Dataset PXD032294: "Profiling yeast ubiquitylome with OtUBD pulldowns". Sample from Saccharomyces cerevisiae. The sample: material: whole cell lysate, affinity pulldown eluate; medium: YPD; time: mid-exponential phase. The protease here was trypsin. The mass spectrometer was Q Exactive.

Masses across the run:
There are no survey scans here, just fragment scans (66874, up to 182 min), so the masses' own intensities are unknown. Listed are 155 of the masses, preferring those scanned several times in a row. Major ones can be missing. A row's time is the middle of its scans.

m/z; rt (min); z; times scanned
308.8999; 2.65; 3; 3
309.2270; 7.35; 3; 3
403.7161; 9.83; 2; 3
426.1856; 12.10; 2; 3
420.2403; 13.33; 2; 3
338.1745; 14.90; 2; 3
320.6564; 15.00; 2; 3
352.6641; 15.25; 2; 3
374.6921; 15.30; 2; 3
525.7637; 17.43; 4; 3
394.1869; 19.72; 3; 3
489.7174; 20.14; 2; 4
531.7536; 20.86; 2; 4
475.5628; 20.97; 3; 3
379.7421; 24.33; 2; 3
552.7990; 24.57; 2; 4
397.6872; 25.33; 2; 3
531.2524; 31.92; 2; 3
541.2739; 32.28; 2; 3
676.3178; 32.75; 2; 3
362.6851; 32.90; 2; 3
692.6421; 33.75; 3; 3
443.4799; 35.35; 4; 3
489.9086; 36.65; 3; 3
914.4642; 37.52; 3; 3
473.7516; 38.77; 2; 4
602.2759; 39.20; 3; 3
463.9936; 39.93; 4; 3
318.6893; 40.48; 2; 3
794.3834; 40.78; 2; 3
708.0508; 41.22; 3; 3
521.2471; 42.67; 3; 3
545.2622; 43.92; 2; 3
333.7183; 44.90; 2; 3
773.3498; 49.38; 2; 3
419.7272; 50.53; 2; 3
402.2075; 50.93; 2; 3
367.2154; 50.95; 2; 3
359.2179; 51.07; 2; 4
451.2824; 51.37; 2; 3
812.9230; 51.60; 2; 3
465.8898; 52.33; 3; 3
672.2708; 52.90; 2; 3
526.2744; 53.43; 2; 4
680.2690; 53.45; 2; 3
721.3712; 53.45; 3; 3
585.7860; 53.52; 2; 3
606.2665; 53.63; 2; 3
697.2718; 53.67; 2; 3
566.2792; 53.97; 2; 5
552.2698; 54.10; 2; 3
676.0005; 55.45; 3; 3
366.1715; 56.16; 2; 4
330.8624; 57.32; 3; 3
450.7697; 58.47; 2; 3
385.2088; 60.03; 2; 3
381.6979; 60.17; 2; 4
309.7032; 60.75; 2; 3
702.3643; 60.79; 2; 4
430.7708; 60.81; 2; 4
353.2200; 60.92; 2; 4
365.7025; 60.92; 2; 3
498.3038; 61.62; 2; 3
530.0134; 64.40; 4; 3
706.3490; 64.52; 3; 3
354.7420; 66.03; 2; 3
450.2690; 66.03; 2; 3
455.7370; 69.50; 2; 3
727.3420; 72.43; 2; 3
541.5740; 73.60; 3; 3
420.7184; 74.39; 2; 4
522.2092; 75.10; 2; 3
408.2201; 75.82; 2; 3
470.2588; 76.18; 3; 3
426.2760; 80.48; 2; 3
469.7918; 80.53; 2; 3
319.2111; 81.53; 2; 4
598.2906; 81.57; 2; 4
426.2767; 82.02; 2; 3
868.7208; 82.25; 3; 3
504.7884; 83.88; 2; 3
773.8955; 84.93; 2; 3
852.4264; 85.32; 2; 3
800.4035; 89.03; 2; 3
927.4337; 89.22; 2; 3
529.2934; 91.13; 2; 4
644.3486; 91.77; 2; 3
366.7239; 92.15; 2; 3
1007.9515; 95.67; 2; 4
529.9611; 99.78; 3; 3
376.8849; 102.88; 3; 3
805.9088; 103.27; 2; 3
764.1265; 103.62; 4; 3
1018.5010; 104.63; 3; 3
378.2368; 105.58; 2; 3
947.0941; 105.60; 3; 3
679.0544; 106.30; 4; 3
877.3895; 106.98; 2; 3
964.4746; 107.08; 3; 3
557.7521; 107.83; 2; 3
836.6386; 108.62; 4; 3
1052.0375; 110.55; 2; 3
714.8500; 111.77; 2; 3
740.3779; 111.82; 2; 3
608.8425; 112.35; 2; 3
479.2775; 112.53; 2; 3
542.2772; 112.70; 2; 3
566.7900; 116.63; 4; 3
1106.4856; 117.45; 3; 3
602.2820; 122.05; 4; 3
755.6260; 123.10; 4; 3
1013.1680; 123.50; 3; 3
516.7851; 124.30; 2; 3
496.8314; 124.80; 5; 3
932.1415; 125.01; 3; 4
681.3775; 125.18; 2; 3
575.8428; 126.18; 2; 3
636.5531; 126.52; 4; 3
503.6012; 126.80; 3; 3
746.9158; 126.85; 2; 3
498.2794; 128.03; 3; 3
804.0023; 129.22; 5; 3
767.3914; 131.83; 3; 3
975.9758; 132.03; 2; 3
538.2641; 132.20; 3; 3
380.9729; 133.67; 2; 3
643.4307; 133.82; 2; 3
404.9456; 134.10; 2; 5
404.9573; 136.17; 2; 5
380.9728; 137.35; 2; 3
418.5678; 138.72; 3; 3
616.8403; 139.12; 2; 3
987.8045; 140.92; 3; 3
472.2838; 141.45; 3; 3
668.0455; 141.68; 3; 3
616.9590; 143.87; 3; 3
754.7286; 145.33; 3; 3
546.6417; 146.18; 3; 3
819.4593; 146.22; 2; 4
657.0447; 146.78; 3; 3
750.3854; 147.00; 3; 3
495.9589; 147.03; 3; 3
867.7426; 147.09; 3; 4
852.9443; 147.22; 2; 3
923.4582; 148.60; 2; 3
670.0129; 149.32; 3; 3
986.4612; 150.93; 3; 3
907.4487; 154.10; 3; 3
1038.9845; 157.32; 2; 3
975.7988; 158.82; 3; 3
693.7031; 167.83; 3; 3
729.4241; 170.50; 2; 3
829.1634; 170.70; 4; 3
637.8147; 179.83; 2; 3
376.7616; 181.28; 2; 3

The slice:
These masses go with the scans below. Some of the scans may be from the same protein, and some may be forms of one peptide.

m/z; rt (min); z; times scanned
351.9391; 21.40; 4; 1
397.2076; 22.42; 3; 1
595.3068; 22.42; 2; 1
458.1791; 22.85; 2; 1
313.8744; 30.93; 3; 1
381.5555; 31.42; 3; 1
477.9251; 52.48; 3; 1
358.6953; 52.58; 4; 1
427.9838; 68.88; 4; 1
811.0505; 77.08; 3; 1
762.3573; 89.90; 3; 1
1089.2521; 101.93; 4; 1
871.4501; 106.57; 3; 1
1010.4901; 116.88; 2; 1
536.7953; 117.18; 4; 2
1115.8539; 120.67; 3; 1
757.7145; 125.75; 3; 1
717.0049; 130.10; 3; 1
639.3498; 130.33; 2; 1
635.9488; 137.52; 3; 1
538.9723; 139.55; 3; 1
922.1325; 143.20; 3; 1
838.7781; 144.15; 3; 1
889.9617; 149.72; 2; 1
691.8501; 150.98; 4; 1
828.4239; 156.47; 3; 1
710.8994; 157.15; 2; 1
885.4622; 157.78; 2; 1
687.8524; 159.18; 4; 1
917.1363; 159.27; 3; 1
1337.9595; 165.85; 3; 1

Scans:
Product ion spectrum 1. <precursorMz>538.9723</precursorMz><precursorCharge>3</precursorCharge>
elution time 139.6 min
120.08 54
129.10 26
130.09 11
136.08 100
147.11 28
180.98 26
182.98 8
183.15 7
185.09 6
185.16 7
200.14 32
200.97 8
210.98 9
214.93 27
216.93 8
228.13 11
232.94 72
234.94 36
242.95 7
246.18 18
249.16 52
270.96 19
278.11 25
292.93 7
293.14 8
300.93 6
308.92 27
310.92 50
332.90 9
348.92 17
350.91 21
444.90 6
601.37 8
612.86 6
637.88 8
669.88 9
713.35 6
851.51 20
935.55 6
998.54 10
Sequence: IYNILM[Oxidation]HINQIVK (confidence 99%)
Source protein: Importin beta-like protein KAP120 (KAP120, Q02932)
Identified fragments: 147.11 is y(1) | 246.18 is y(2) | 601.37 is y(5) | 851.51 is y(7) | 998.54 is y(8) | 612.86 is y(10)++ | 669.88 is y(11)++ | 129.10 is y(1)-H2O | 130.09 is y(1)-NH3 | 637.88 is y(11)-CH4SO++ | 249.16 is a(2) | 136.08 is Y immonium

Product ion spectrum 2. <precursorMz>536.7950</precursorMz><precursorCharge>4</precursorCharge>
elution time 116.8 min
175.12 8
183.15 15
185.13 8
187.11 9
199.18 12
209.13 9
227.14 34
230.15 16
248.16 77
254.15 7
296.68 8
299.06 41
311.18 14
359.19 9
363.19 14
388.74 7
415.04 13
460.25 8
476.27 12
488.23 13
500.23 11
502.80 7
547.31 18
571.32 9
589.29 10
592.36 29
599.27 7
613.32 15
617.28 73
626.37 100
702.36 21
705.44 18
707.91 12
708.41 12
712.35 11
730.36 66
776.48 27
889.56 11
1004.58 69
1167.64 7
Sequence: unassigned

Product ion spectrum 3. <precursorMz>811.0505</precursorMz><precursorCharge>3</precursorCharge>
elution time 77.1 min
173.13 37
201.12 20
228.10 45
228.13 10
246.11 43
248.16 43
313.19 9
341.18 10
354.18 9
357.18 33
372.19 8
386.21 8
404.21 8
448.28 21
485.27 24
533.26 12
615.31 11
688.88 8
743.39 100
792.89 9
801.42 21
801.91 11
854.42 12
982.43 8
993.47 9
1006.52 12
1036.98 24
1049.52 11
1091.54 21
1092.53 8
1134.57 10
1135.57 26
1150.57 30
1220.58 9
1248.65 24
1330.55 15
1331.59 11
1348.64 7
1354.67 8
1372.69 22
Sequence: SASISGISDHQQEGYQPLEQEK (confidence 90%)
Source protein: Suppressor of mar1-1 protein (SUM1, P46676)
Identified fragments: 404.21 is y(3) | 533.26 is y(4) | 743.39 is y(6) | 1091.54 is y(9) | 1220.58 is y(10) | 1348.64 is y(11) | 993.47 is y(17)++ | 1036.98 is y(18)++ | 246.11 is b(3) | 386.21 is y(3)-H2O | 854.42 is y(7)-NH3 | 228.10 is b(3)-H2O | 341.18 is b(4)-H2O | 173.13 is internal SI-CO | 201.12 is internal SI

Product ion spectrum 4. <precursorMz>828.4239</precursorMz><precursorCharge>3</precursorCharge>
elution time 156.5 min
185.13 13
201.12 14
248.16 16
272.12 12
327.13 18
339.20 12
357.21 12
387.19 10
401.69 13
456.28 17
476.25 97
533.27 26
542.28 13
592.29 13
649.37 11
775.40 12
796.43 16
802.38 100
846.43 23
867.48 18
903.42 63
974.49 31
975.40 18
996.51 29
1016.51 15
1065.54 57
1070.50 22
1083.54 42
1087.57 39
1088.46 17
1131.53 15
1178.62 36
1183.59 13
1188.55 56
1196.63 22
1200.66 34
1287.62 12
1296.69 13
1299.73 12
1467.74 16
Sequence: IALVHDFAESLVGDITPNDPMTK (confidence 99%)
Source protein: 5'-deoxynucleotidase YGK1 (YGK1, P53144)
Identified fragments: 248.16 is y(2) | 476.25 is y(4) | 802.38 is y(7) | 401.69 is y(7)++ | 903.42 is y(8) | 1016.51 is y(9) | 1131.53 is y(10) | 1188.55 is y(11) | 1287.62 is y(12) | 185.13 is b(2) | 649.37 is b(6) | 796.43 is b(7) | 867.48 is b(8) | 996.51 is b(9) | 1083.54 is b(10) | 542.28 is b(10)++ | 1196.63 is b(11) | 1467.74 is b(14) | 1065.54 is b(10)-H2O | 533.27 is b(10)-H2O++ | 1178.62 is b(11)-H2O | 201.12 is internal SL | 272.12 is internal VGD | 327.13 is internal PND | 357.21 is internal SLVG | 387.19 is internal GDIT

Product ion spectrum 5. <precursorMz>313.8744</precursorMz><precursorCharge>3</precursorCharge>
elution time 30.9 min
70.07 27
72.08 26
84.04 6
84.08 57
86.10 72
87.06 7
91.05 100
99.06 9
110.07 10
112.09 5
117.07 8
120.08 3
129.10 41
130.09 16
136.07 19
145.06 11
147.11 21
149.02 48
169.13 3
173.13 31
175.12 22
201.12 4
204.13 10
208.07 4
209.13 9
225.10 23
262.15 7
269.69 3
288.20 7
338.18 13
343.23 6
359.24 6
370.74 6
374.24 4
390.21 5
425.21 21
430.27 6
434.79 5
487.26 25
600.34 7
Sequence: AKRPLGLGK (confidence 99%)
Source protein: Enhancer of translation termination 1 (ETT1, Q08421)
Identified fragments: 147.11 is y(1) | 204.13 is y(2) | 374.24 is y(4) | 370.74 is y(7)++ | 434.79 is y(8)++ | 129.10 is y(1)-H2O | 130.09 is y(1)-NH3 | 70.07 is P immonium | 84.08 is K-NH3 immonium | 86.10 is L/I immonium | 112.09 is R-NH3 immonium
Looks chimeric with: LSHIPQSR (3+, m/z 313.18): 175.12 is y(1) | 201.12 is b(2) | 262.15 is y(2) | 338.18 is b(3) | 390.21 is y(3) | 487.26 is y(4) | 600.34 is y(5)

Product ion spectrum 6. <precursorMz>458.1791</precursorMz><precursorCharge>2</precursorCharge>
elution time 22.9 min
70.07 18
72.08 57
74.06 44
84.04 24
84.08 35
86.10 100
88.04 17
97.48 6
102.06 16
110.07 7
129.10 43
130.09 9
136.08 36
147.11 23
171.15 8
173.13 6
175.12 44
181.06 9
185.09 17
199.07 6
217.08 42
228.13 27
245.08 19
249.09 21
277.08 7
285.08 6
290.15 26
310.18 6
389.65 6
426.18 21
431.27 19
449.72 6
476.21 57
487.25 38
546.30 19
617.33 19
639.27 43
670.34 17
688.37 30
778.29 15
Sequence: M[Oxidation]EYGEDR (confidence 95%)
Source protein: Nucleolar protein 13 (NOP13, P53883)
Identified fragments: 175.12 is y(1) | 290.15 is y(2) | 476.21 is y(4) | 639.27 is y(5) | 277.08 is b(2) | 249.09 is a(2) | 426.18 is p-CH4SO++ | 84.04 is E-H2O immonium | 88.04 is D immonium | 102.06 is E immonium | 136.08 is Y immonium

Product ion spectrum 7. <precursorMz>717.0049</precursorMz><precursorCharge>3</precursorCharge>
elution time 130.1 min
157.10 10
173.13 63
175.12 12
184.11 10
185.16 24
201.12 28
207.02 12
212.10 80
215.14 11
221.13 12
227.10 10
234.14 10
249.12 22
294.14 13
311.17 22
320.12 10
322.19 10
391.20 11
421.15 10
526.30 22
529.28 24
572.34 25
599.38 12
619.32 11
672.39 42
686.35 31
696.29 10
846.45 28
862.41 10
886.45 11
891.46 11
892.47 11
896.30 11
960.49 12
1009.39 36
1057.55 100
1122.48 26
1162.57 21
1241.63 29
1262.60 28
Sequence: GC[Methylthio]LTFEPNPSPNSSPDLLSK (confidence 90%)
Source protein: Sphingoid long chain base kinase 4 (LCB4, Q12246)
Identified fragments: 234.14 is y(2) | 672.39 is y(6) | 846.45 is y(8) | 960.49 is y(9) | 1057.55 is y(10) | 529.28 is y(10)++ | 1241.63 is y(12) | 207.02 is b(2) | 421.15 is b(4)

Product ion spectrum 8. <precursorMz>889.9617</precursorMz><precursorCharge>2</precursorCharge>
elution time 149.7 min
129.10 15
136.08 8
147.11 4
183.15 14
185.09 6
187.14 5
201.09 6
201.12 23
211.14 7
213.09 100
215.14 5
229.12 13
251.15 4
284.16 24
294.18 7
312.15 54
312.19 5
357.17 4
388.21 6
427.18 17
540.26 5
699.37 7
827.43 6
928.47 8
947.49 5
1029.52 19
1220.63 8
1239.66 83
Sequence: DIPDVPITTGAYLEFK (confidence 99%)
Source protein: Suppressor of mar1-1 protein (SUM1, P46676)
Identified fragments: 147.11 is y(1) | 294.18 is y(2) | 699.37 is y(5) | 827.43 is y(7) | 928.47 is y(8) | 1029.52 is y(9) | 1239.66 is y(11) | 229.12 is b(2) | 540.26 is b(5) | 129.10 is y(1)-H2O | 201.12 is a(2) | 312.15 is internal PDV | 136.08 is Y immonium

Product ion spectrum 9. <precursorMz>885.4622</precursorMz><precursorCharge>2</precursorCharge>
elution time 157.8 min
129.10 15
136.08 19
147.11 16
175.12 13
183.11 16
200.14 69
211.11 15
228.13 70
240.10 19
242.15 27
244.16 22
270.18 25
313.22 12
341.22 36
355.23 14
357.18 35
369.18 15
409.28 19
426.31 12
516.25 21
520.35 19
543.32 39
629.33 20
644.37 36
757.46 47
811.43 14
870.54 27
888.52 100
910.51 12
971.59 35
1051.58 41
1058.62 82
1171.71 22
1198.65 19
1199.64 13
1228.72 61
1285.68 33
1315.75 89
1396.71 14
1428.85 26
Sequence: NLEQSFYPAAEFILK (confidence 99%)
Source protein: Nonsense-mediated mRNA decay protein 5 (NMD5, P46970)
Identified fragments: 147.11 is y(1) | 520.35 is y(4) | 888.52 is y(8) | 1051.58 is y(9) | 1198.65 is y(10) | 1285.68 is y(11) | 228.13 is b(2) | 357.18 is b(3) | 129.10 is y(1)-H2O | 1396.71 is y(12)-NH3 | 211.11 is b(2)-NH3 | 200.14 is a(2) | 369.18 is internal PAAE | 516.25 is internal PAAEF | 629.33 is internal PAAEFI | 136.08 is Y immonium

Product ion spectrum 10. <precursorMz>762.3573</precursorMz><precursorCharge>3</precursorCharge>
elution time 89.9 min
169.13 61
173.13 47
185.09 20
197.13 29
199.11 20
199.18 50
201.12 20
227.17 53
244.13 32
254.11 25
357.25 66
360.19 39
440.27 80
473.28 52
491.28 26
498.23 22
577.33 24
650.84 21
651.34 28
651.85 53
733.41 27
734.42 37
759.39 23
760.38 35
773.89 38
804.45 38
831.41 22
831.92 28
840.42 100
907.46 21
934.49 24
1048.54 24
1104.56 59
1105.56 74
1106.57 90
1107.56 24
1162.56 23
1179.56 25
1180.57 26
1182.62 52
Sequence: TVETMISNSTDTIDKSDASNR (confidence 60%); alternatively another sequence or form (confidence 40%)
Source protein: Suppressor of mar1-1 protein (SUM1, P46676), if the peptide is right
Identified fragments: 201.12 is b(2) | 759.39 is y(7)-H2O | 173.13 is a(2)

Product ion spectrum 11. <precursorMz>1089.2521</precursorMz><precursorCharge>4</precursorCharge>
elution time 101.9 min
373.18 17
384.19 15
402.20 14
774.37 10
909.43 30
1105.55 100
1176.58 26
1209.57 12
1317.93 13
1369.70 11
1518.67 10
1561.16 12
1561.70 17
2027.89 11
Sequence: ISSNPFQTENLSSSSENDDVENHSLSNDKAPVSESQSFPK isolated at M+2 (confidence 55%); alternatively another sequence or form (confidence 45%)
Source protein: Sphingoid long chain base kinase 4 (LCB4, Q12246), if the peptide is right
Identified fragments: 909.43 is y(8) | 1105.55 is y(10) | 1176.58 is y(11) | 1561.16 is y(29)++ | 402.20 is b(4) | 774.37 is b(7) | 384.19 is b(4)-H2O | 1561.70 is b(15)-H2O | 373.18 is internal PFQ

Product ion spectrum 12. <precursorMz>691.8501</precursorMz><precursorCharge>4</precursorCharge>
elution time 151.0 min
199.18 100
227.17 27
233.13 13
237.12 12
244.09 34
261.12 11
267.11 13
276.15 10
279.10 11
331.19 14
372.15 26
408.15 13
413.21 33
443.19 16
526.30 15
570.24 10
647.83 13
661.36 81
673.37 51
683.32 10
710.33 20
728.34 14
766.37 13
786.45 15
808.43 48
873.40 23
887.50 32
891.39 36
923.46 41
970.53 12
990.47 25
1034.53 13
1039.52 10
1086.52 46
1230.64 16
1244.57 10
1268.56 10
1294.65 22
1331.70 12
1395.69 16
Sequence: IIDQQTWFTHVTPYM[Oxidation]TIFLHEK (confidence 90%)
Source protein: Elongation factor 3B (HEF3, P53978)
Identified fragments: 276.15 is y(2) | 413.21 is y(3) | 526.30 is y(4) | 673.37 is y(5) | 786.45 is y(6) | 887.50 is y(7) | 1034.53 is y(8) | 1294.65 is y(10) | 647.83 is y(10)++ | 1395.69 is y(11) | 227.17 is b(2) | 970.53 is y(8)-CH4SO | 1230.64 is y(10)-CH4SO | 1331.70 is y(11)-CH4SO | 199.18 is a(2) | 372.15 is internal DQQ | 408.15 is internal PYM[Oxidation]

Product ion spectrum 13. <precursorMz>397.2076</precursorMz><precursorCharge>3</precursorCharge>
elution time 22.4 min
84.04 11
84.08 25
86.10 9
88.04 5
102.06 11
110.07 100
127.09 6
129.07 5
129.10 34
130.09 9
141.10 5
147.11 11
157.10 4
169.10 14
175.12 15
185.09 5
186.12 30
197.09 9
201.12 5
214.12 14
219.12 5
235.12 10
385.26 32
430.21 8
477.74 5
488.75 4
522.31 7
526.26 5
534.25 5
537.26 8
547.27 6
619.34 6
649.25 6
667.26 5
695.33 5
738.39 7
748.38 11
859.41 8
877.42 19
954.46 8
Sequence: VNVEENKTEK (confidence 99%)
Source protein: Suppressor of mar1-1 protein (SUM1, P46676)
Identified fragments: 147.11 is y(1) | 619.34 is y(5) | 748.38 is y(6) | 877.42 is y(7) | 488.75 is y(8)++ | 214.12 is b(2) | 129.10 is y(1)-H2O | 130.09 is y(1)-NH3 | 859.41 is y(7)-H2O | 430.21 is y(7)-H2O++ | 537.26 is y(9)-NH3++ | 197.09 is b(2)-NH3 | 186.12 is a(2) | 84.04 is E-H2O immonium | 84.08 is K-NH3 immonium | 102.06 is E immonium
Looks chimeric with: HPSESEHPIR (3+, m/z 396.86): 175.12 is y(1) | 235.12 is b(2) | 385.26 is y(3) | 522.31 is y(4) | 667.26 is b(6) | 738.39 is y(6) | 954.46 is y(8)

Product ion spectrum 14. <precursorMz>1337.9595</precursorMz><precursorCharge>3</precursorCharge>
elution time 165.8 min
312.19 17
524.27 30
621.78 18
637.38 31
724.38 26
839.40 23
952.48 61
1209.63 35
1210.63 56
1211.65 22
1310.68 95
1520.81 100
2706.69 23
Sequence: ADSLDFVDGYDAKETFDDLEEDPLTGSILDTVDVYK isolated at M+1 (confidence 60%); alternatively another sequence or form (confidence 40%)
Source protein: Nonsense-mediated mRNA decay protein 5 (NMD5, P46970), if the peptide is right
Identified fragments: 524.27 is y(4) | 724.38 is y(6) | 839.40 is y(7) | 952.48 is y(8) | 1209.63 is y(11) | 1310.68 is y(12) | 1520.81 is y(14) | 312.19 is internal PLT | 1210.63 is y(11) isotope

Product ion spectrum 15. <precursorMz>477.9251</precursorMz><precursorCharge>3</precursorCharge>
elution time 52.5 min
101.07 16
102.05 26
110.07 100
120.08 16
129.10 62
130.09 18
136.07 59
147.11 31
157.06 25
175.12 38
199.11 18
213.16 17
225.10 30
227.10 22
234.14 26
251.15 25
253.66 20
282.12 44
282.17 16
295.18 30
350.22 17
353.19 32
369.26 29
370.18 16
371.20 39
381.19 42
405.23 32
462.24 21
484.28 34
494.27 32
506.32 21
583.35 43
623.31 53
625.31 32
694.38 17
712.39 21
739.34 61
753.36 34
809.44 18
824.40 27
Sequence: GSHVLEPEVIHSK (confidence 99%)
Source protein: Sphingoid long chain base kinase 4 (LCB4, Q12246)
Identified fragments: 147.11 is y(1) | 234.14 is y(2) | 371.20 is y(3) | 484.28 is y(4) | 583.35 is y(5) | 712.39 is y(6) | 809.44 is y(7) | 405.23 is y(7)++ | 282.12 is b(3) | 381.19 is b(4) | 494.27 is b(5) | 623.31 is b(6) | 129.10 is y(1)-H2O | 130.09 is y(1)-NH3 | 353.19 is y(3)-H2O | 694.38 is y(6)-H2O | 199.11 is internal EP-CO | 213.16 is internal VL | 225.10 is internal SH | 227.10 is internal EP | 251.15 is internal IH | 350.22 is internal HVL | 102.05 is E immonium | 110.07 is H immonium

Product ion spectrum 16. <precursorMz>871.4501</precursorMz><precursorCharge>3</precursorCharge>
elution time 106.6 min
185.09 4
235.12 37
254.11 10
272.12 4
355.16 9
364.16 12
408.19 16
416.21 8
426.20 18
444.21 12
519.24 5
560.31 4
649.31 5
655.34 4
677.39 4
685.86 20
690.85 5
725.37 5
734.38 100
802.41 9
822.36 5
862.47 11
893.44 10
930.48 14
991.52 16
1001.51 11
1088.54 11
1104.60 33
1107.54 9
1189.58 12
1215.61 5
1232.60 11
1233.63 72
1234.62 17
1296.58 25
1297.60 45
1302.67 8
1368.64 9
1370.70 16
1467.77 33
Sequence: LPSGPKDDVDTLALTSAQNQANSLR isolated at M+1 (confidence 90%)
Source protein: Suppressor of mar1-1 protein (SUM1, P46676)
Identified fragments: 560.31 is y(5) | 802.41 is y(7) | 930.48 is y(8) | 1001.51 is y(9) | 1088.54 is y(10) | 1189.58 is y(11) | 1302.67 is y(12) | 655.34 is b(13)++ | 1107.54 is b(11)-H2O

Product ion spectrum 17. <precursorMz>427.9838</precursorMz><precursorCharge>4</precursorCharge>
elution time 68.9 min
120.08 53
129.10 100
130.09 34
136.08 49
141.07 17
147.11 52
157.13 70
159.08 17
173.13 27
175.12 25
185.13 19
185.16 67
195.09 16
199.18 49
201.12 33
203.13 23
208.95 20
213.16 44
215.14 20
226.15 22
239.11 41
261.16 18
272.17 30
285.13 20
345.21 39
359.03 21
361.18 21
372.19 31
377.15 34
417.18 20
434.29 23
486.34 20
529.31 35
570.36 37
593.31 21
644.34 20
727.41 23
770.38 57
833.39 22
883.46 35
Sequence: none found

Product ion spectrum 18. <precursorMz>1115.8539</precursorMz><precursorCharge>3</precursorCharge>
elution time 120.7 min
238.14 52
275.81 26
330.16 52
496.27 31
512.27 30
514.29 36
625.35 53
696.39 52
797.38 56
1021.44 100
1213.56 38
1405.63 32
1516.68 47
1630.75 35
Sequence: SLELASLISTN[Deamidated]GDPNAEDSNTTDTVHNNVEGK isolated at M+2 (confidence 55%); alternatively another sequence or form (confidence 45%)
Source protein: Suppressor of mar1-1 protein (SUM1, P46676), if the peptide is right
Identified fragments: 797.38 is y(7) | 1213.56 is y(11) | 1630.75 is y(15) | 1021.44 is y(19)++ | 330.16 is b(3) | 514.29 is b(5) | 496.27 is b(5)-H2O | 696.39 is b(7)-H2O

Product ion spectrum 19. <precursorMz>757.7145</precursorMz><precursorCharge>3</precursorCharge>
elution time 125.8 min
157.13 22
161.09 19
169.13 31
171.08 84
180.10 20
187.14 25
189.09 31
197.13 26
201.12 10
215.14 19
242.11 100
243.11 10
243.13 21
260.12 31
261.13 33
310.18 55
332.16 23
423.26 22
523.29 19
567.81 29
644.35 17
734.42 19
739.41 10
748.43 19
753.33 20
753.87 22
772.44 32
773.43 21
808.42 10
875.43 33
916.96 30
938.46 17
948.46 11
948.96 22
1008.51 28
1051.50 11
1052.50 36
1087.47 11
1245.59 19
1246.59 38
Sequence: LPPVSSPAAATAAAAAAVTSEM[Oxidation]NR isolated at M+1 (confidence 30%); alternatively LPPVSSPAAATAAAAAAVTSEM[Oxidation]N[Deamidated]R (confidence 25%); alternatively another sequence or form (confidence 45%)
The 1 Da shift has two readings: isotope or deamidation.
Source protein: Suppressor of mar1-1 protein (SUM1, P46676), if the peptide is right
Identified fragments (top candidate): 753.33 is y(6)

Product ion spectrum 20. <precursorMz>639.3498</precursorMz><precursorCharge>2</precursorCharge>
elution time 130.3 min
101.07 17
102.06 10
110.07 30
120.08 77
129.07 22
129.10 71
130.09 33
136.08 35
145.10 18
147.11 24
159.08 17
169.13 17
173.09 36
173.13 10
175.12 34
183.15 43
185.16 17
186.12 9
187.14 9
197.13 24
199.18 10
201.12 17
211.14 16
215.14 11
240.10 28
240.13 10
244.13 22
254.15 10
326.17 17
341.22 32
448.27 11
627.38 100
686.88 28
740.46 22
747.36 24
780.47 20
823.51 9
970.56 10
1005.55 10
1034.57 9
Sequence: TAAFM[Oxidation]IPIIER (confidence 99%)
Source protein: ATP-dependent RNA helicase DRS1 (DRS1, P32892)
Identified fragments: 175.12 is y(1) | 627.38 is y(5) | 740.46 is y(6) | 1034.57 is y(8) | 173.09 is b(2) | 244.13 is b(3) | 823.51 is y(7)-CH4SO | 145.10 is a(2) | 102.06 is E immonium | 120.08 is F immonium

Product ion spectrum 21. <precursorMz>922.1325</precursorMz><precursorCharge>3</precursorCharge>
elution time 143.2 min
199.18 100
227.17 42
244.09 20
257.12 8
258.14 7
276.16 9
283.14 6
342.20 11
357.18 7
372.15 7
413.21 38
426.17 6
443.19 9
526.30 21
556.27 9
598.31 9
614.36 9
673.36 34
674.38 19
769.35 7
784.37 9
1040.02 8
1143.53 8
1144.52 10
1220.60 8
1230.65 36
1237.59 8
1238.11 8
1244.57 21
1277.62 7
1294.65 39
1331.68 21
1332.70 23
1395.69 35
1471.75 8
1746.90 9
The same neutral mass as scan 12, at another charge, but 8 min earlier. The peaks in common include that scan's b(2), y(2), y(3), y(4), y(5), y(10) and y(11).
Sequence: IIDQQTWFTHVTPYM[Oxidation]TIFLHEK (confidence 90%)
Source protein: Elongation factor 3B (HEF3, P53978)
Identified fragments: 276.16 is y(2) | 413.21 is y(3) | 526.30 is y(4) | 673.36 is y(5) | 1294.65 is y(10) | 1395.69 is y(11) | 227.17 is b(2) | 342.20 is b(3) | 598.31 is b(5) | 258.14 is y(2)-H2O | 1230.65 is y(10)-CH4SO | 1277.62 is y(10)-NH3 | 199.18 is a(2) | 244.09 is internal DQ | 257.12 is internal QQ | 357.18 is internal IDQ | 372.15 is internal DQQ | 769.35 is internal PYM[Oxidation]TIF

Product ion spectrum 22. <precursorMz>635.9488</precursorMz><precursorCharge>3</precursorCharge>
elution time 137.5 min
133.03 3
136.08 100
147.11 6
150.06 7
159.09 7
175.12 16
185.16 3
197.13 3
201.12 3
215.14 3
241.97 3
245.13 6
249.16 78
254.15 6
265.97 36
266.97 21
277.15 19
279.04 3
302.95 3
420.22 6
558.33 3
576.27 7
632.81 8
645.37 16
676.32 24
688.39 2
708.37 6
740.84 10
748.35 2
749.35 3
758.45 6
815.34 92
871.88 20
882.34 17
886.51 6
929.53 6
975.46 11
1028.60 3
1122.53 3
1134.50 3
Sequence: YLC[Methylthio]ESIIRPC[Methylthio]SESASR (confidence 99%)
Source protein: 5'-deoxynucleotidase YGK1 (YGK1, P53144)
Identified fragments: 175.12 is y(1) | 420.22 is y(4) | 882.34 is y(8) | 576.27 is y(10)++ | 632.81 is y(11)++ | 676.32 is y(12)++ | 740.84 is y(13)++ | 815.34 is y(14)++ | 871.88 is y(15)++ | 277.15 is b(2) | 245.13 is y(2)-NH3 | 1134.50 is y(10)-NH3 | 249.16 is a(2) | 201.12 is internal SI | 279.04 is internal C[Methylthio]E | 136.08 is Y immonium

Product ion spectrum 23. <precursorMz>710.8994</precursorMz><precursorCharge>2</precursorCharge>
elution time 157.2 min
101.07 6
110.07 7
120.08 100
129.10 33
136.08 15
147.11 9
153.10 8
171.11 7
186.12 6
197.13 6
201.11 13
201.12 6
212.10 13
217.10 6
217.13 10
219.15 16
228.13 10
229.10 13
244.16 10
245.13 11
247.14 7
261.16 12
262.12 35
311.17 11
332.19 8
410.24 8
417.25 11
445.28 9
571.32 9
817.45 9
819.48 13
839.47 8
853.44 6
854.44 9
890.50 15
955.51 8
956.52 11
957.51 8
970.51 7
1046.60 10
Sequence: FNLGVAFNIIQGK (confidence 99%)
Source protein: Sphingoid long chain base kinase 4 (LCB4, Q12246)
Identified fragments: 147.11 is y(1) | 332.19 is y(3) | 445.28 is y(4) | 819.48 is y(7) | 410.24 is y(7)++ | 890.50 is y(8) | 1046.60 is y(10) | 262.12 is b(2) | 129.10 is y(1)-H2O | 186.12 is y(2)-H2O | 228.13 is internal GVA | 101.07 is Q immonium | 120.08 is F immonium

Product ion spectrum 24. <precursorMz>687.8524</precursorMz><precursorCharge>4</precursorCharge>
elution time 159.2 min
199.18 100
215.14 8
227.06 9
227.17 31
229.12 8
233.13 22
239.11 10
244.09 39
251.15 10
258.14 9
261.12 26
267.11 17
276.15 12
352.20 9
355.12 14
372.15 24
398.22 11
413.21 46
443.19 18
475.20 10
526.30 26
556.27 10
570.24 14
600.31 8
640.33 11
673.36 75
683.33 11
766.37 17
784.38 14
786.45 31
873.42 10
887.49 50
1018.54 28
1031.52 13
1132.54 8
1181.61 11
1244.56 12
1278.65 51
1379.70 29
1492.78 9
Compared with scan 12, this peptide measures about 15.99 Da lighter. Shared peaks include that scan's b(2), y(2), y(3), y(4), y(5), y(6) and y(7). Moved by the same mass: scan 12's y(8) to 1018.54, y(10) to 1278.65, y(11) to 1379.70.
Sequence: IIDQQTWFTHVTPYMTIFLHEK (confidence 99%)
Source protein: Elongation factor 3B (HEF3, P53978)
Identified fragments: 276.15 is y(2) | 413.21 is y(3) | 526.30 is y(4) | 673.36 is y(5) | 786.45 is y(6) | 887.49 is y(7) | 1018.54 is y(8) | 1181.61 is y(9) | 1278.65 is y(10) | 1379.70 is y(11) | 227.17 is b(2) | 258.14 is y(2)-H2O | 199.18 is a(2) | 215.14 is internal TI | 229.12 is internal ID | 233.13 is internal PY-CO | 239.11 is internal TH | 244.09 is internal DQ | 251.15 is internal LH | 261.12 is internal PY | 267.11 is internal HE | 372.15 is internal DQQ | 398.22 is internal FLH

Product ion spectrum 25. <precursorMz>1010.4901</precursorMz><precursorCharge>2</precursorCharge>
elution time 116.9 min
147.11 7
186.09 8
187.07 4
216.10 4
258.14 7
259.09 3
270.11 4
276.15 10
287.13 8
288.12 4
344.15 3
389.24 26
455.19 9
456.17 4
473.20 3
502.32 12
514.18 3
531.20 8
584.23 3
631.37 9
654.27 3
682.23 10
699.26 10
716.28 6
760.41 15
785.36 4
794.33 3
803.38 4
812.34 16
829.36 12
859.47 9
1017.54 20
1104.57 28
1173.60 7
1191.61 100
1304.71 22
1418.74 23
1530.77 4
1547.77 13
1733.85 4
Sequence: ANTGEENISSGTVEEILEK (confidence 99%)
Source protein: Sphingoid long chain base kinase 4 (LCB4, Q12246)
Identified fragments: 147.11 is y(1) | 276.15 is y(2) | 389.24 is y(3) | 502.32 is y(4) | 631.37 is y(5) | 760.41 is y(6) | 859.47 is y(7) | 1017.54 is y(9) | 1104.57 is y(10) | 1191.61 is y(11) | 1304.71 is y(12) | 1418.74 is y(13) | 1547.77 is y(14) | 1733.85 is y(16) | 186.09 is b(2) | 287.13 is b(3) | 344.15 is b(4) | 473.20 is b(5) | 716.28 is b(7) | 829.36 is b(8) | 258.14 is y(2)-H2O | 1173.60 is y(11)-H2O | 1530.77 is y(14)-NH3 | 270.11 is b(3)-NH3 | 455.19 is b(5)-H2O | 456.17 is b(5)-NH3 | 584.23 is b(6)-H2O | 699.26 is b(7)-NH3 | 812.34 is b(8)-NH3 | 187.07 is internal GE | 216.10 is internal NT | 259.09 is internal EE | 288.12 is internal TGE

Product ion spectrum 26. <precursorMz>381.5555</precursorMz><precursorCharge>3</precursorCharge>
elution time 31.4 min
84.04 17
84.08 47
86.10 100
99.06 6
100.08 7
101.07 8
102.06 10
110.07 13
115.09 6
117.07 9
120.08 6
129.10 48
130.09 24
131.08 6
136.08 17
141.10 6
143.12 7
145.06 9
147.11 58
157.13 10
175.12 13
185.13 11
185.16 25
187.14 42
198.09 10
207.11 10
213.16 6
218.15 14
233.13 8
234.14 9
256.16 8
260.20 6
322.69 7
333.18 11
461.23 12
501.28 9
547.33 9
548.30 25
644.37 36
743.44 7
Sequence: GSAAIVPSQGKK (confidence 90%)
Source protein: Nucleolar protein 13 (NOP13, P53883)
Identified fragments: 147.11 is y(1) | 644.37 is y(6) | 322.69 is y(6)++ | 743.44 is y(7) | 145.06 is b(2) | 129.10 is y(1)-H2O | 130.09 is y(1)-NH3 | 198.09 is b(3)-H2O | 117.07 is a(2) | 256.16 is internal AAI | 84.04 is Q-NH3 immonium | 84.08 is K-NH3 immonium | 86.10 is L/I immonium | 101.07 is Q immonium

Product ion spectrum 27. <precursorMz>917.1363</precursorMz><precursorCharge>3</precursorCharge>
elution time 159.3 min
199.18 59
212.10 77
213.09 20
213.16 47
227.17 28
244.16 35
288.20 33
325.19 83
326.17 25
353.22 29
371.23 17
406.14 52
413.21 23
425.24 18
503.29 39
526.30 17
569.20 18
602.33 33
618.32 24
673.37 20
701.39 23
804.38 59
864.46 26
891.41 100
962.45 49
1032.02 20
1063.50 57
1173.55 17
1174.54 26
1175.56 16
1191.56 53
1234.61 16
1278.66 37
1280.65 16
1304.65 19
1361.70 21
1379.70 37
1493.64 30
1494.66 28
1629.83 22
Sequence: IIDQQTWFTHVTPYMTIFLHEK isolated at M+1 (confidence 90%)
Source protein: Elongation factor 3B (HEF3, P53978)
Identified fragments: 413.21 is y(3) | 526.30 is y(4) | 673.37 is y(5) | 1278.66 is y(10) | 1379.70 is y(11) | 227.17 is b(2) | 1361.70 is y(11)-H2O | 199.18 is a(2)

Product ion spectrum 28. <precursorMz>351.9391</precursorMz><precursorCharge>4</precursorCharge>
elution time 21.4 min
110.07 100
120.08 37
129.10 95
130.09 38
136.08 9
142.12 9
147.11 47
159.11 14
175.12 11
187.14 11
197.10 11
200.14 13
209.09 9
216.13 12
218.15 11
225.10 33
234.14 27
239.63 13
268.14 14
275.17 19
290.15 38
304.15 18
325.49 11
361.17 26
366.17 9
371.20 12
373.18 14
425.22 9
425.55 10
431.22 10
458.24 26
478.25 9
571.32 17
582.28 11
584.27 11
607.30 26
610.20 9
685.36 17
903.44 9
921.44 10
Sequence: ITDRPHNISHSK (confidence 99%)
Source protein: Low-affinity phosphate transporter PHO90 (PHO90, P39535)
Identified fragments: 147.11 is y(1) | 234.14 is y(2) | 371.20 is y(3) | 458.24 is y(4) | 571.32 is y(5) | 685.36 is y(6) | 431.22 is y(11)+++ | 129.10 is y(1)-H2O | 130.09 is y(1)-NH3 | 216.13 is y(2)-H2O | 187.14 is a(2) | 373.18 is internal TDR | 110.07 is H immonium

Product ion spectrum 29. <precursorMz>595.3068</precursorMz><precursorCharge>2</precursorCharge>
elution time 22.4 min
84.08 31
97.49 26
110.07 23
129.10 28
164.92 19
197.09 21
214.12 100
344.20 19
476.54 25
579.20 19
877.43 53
Sequence: VNVEENKTEK (confidence 60%); alternatively another sequence or form (confidence 40%)
Source protein: Suppressor of mar1-1 protein (SUM1, P46676), if the peptide is right
Identified fragments: 877.43 is y(7) | 214.12 is b(2) | 129.10 is y(1)-H2O | 197.09 is b(2)-NH3 | 84.08 is K-NH3 immonium

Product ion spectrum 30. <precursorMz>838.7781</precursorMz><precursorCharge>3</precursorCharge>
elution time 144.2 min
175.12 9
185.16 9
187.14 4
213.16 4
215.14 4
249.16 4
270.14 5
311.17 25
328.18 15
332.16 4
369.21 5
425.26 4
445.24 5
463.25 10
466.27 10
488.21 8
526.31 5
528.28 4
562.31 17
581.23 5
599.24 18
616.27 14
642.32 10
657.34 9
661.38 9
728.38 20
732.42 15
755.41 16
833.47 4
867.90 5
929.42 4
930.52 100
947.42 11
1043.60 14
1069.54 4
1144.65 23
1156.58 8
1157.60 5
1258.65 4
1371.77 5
Sequence: SASNQGAPFSPVNITLPTAVVQTSK (confidence 99%)
Source protein: Suppressor of mar1-1 protein (SUM1, P46676)
Identified fragments: 463.25 is y(4) | 562.31 is y(5) | 661.38 is y(6) | 732.42 is y(7) | 833.47 is y(8) | 930.52 is y(9) | 1043.60 is y(10) | 1144.65 is y(11) | 1371.77 is y(13) | 488.21 is b(5) | 616.27 is b(7) | 947.42 is b(10) | 445.24 is y(4)-H2O | 599.24 is b(7)-NH3 | 929.42 is b(10)-H2O | 187.14 is internal IT-CO | 215.14 is internal IT | 270.14 is internal PTA | 311.17 is internal PVN | 332.16 is internal PFS | 369.21 is internal PTAV | 528.28 is internal PFSPV | 642.32 is internal PFSPVN

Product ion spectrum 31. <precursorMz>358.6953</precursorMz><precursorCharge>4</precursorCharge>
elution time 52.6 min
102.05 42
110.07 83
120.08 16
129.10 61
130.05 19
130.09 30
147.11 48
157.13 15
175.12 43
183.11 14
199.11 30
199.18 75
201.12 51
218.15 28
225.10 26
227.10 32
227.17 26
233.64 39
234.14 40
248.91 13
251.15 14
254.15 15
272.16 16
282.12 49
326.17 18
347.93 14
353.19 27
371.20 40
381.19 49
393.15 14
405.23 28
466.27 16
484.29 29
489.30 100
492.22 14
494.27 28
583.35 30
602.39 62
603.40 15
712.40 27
The same neutral mass as scan 15, in a different charge state and at about the same time. Shared peaks include that scan's b(5), y(1), y(2), y(3), y(4), y(5), y(6) and y(7)++.
Sequence: GSHVLEPEVIHSK (confidence 99%)
Source protein: Sphingoid long chain base kinase 4 (LCB4, Q12246)
Identified fragments: 147.11 is y(1) | 234.14 is y(2) | 371.20 is y(3) | 484.29 is y(4) | 583.35 is y(5) | 712.40 is y(6) | 405.23 is y(7)++ | 282.12 is b(3) | 381.19 is b(4) | 494.27 is b(5) | 129.10 is y(1)-H2O | 130.09 is y(1)-NH3 | 353.19 is y(3)-H2O | 466.27 is y(4)-H2O | 233.64 is y(4)-H2O++ | 199.11 is internal EP-CO | 225.10 is internal SH | 227.10 is internal EP | 251.15 is internal IH | 326.17 is internal PEV | 102.05 is E immonium | 110.07 is H immonium

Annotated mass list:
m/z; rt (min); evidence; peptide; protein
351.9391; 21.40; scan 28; ITDRPHNISHSK; PHO90
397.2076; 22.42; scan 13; VNVEENKTEK; SUM1
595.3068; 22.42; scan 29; VNVEENKTEK (uncertain); SUM1, if the peptide is right
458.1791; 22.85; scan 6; M[Oxidation]EYGEDR; NOP13
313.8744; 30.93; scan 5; AKRPLGLGK; ETT1
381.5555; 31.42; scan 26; GSAAIVPSQGKK; NOP13
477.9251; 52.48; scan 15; GSHVLEPEVIHSK; LCB4
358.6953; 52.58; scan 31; GSHVLEPEVIHSK; LCB4
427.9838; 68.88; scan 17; unlabelled; -
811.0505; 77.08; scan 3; SASISGISDHQQEGYQPLEQEK; SUM1
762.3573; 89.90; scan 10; TVETMISNSTDTIDKSDASNR (uncertain); SUM1, if the peptide is right
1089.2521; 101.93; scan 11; ISSNPFQTENLSSSSENDDVENHSLSNDKAPVSESQSFPK isolated at M+2 (uncertain); LCB4, if the peptide is right
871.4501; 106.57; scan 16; LPSGPKDDVDTLALTSAQNQANSLR isolated at M+1; SUM1
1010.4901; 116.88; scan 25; ANTGEENISSGTVEEILEK; LCB4
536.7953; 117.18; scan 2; unlabelled; -
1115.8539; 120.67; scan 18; SLELASLISTN[Deamidated]GDPNAEDSNTTDTVHNNVEGK isolated at M+2 (uncertain); SUM1, if the peptide is right
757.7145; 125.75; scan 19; LPPVSSPAAATAAAAAAVTSEM[Oxidation]NR isolated at M+1 (only a guess); SUM1, if the peptide is right
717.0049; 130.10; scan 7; GC[Methylthio]LTFEPNPSPNSSPDLLSK; LCB4
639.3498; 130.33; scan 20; TAAFM[Oxidation]IPIIER; DRS1
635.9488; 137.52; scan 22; YLC[Methylthio]ESIIRPC[Methylthio]SESASR; YGK1
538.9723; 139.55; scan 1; IYNILM[Oxidation]HINQIVK; KAP120
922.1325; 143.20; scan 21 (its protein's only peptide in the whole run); IIDQQTWFTHVTPYM[Oxidation]TIFLHEK; HEF3 (rests on one peptide)
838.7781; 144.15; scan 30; SASNQGAPFSPVNITLPTAVVQTSK; SUM1
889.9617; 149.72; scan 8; DIPDVPITTGAYLEFK; SUM1
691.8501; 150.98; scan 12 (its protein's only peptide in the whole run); IIDQQTWFTHVTPYM[Oxidation]TIFLHEK; HEF3 (rests on one peptide)
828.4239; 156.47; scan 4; IALVHDFAESLVGDITPNDPMTK; YGK1
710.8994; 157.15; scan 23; FNLGVAFNIIQGK; LCB4
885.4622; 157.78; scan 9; NLEQSFYPAAEFILK; NMD5
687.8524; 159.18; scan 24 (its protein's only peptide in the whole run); IIDQQTWFTHVTPYMTIFLHEK; HEF3 (rests on one peptide)
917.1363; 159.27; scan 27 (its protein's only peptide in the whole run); IIDQQTWFTHVTPYMTIFLHEK isolated at M+1; HEF3 (rests on one peptide)
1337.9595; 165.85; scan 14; ADSLDFVDGYDAKETFDDLEEDPLTGSILDTVDVYK isolated at M+1 (uncertain); NMD5, if the peptide is right

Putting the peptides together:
- Scans 3, 8, 13, 16 and 30: 5 peptides of Suppressor of mar1-1 protein (SUM1, P46676). These scans cover residues 18-42, 233-257, 436-445, 621-642 and 832-847 of its 1062 residues. Scans 10, 18, 19 and 29 may belong here too.
- Scans 4 and 22: 2 peptides of 5'-deoxynucleotidase YGK1 (YGK1, P53144). These scans cover residues 85-107 and 120-135 of its 215 residues.
- Scans 6 and 26: 2 peptides of Nucleolar protein 13 (NOP13, P53883). These scans cover residues 312-318 and 388-399 of its 403 residues.
- Scans 7, 15, 23, 25 and 31: 4 peptides of Sphingoid long chain base kinase 4 (LCB4, Q12246). These scans cover residues 200-218, 399-411, 442-461 and 559-571 of its 624 residues. Scan 11 may belong here too.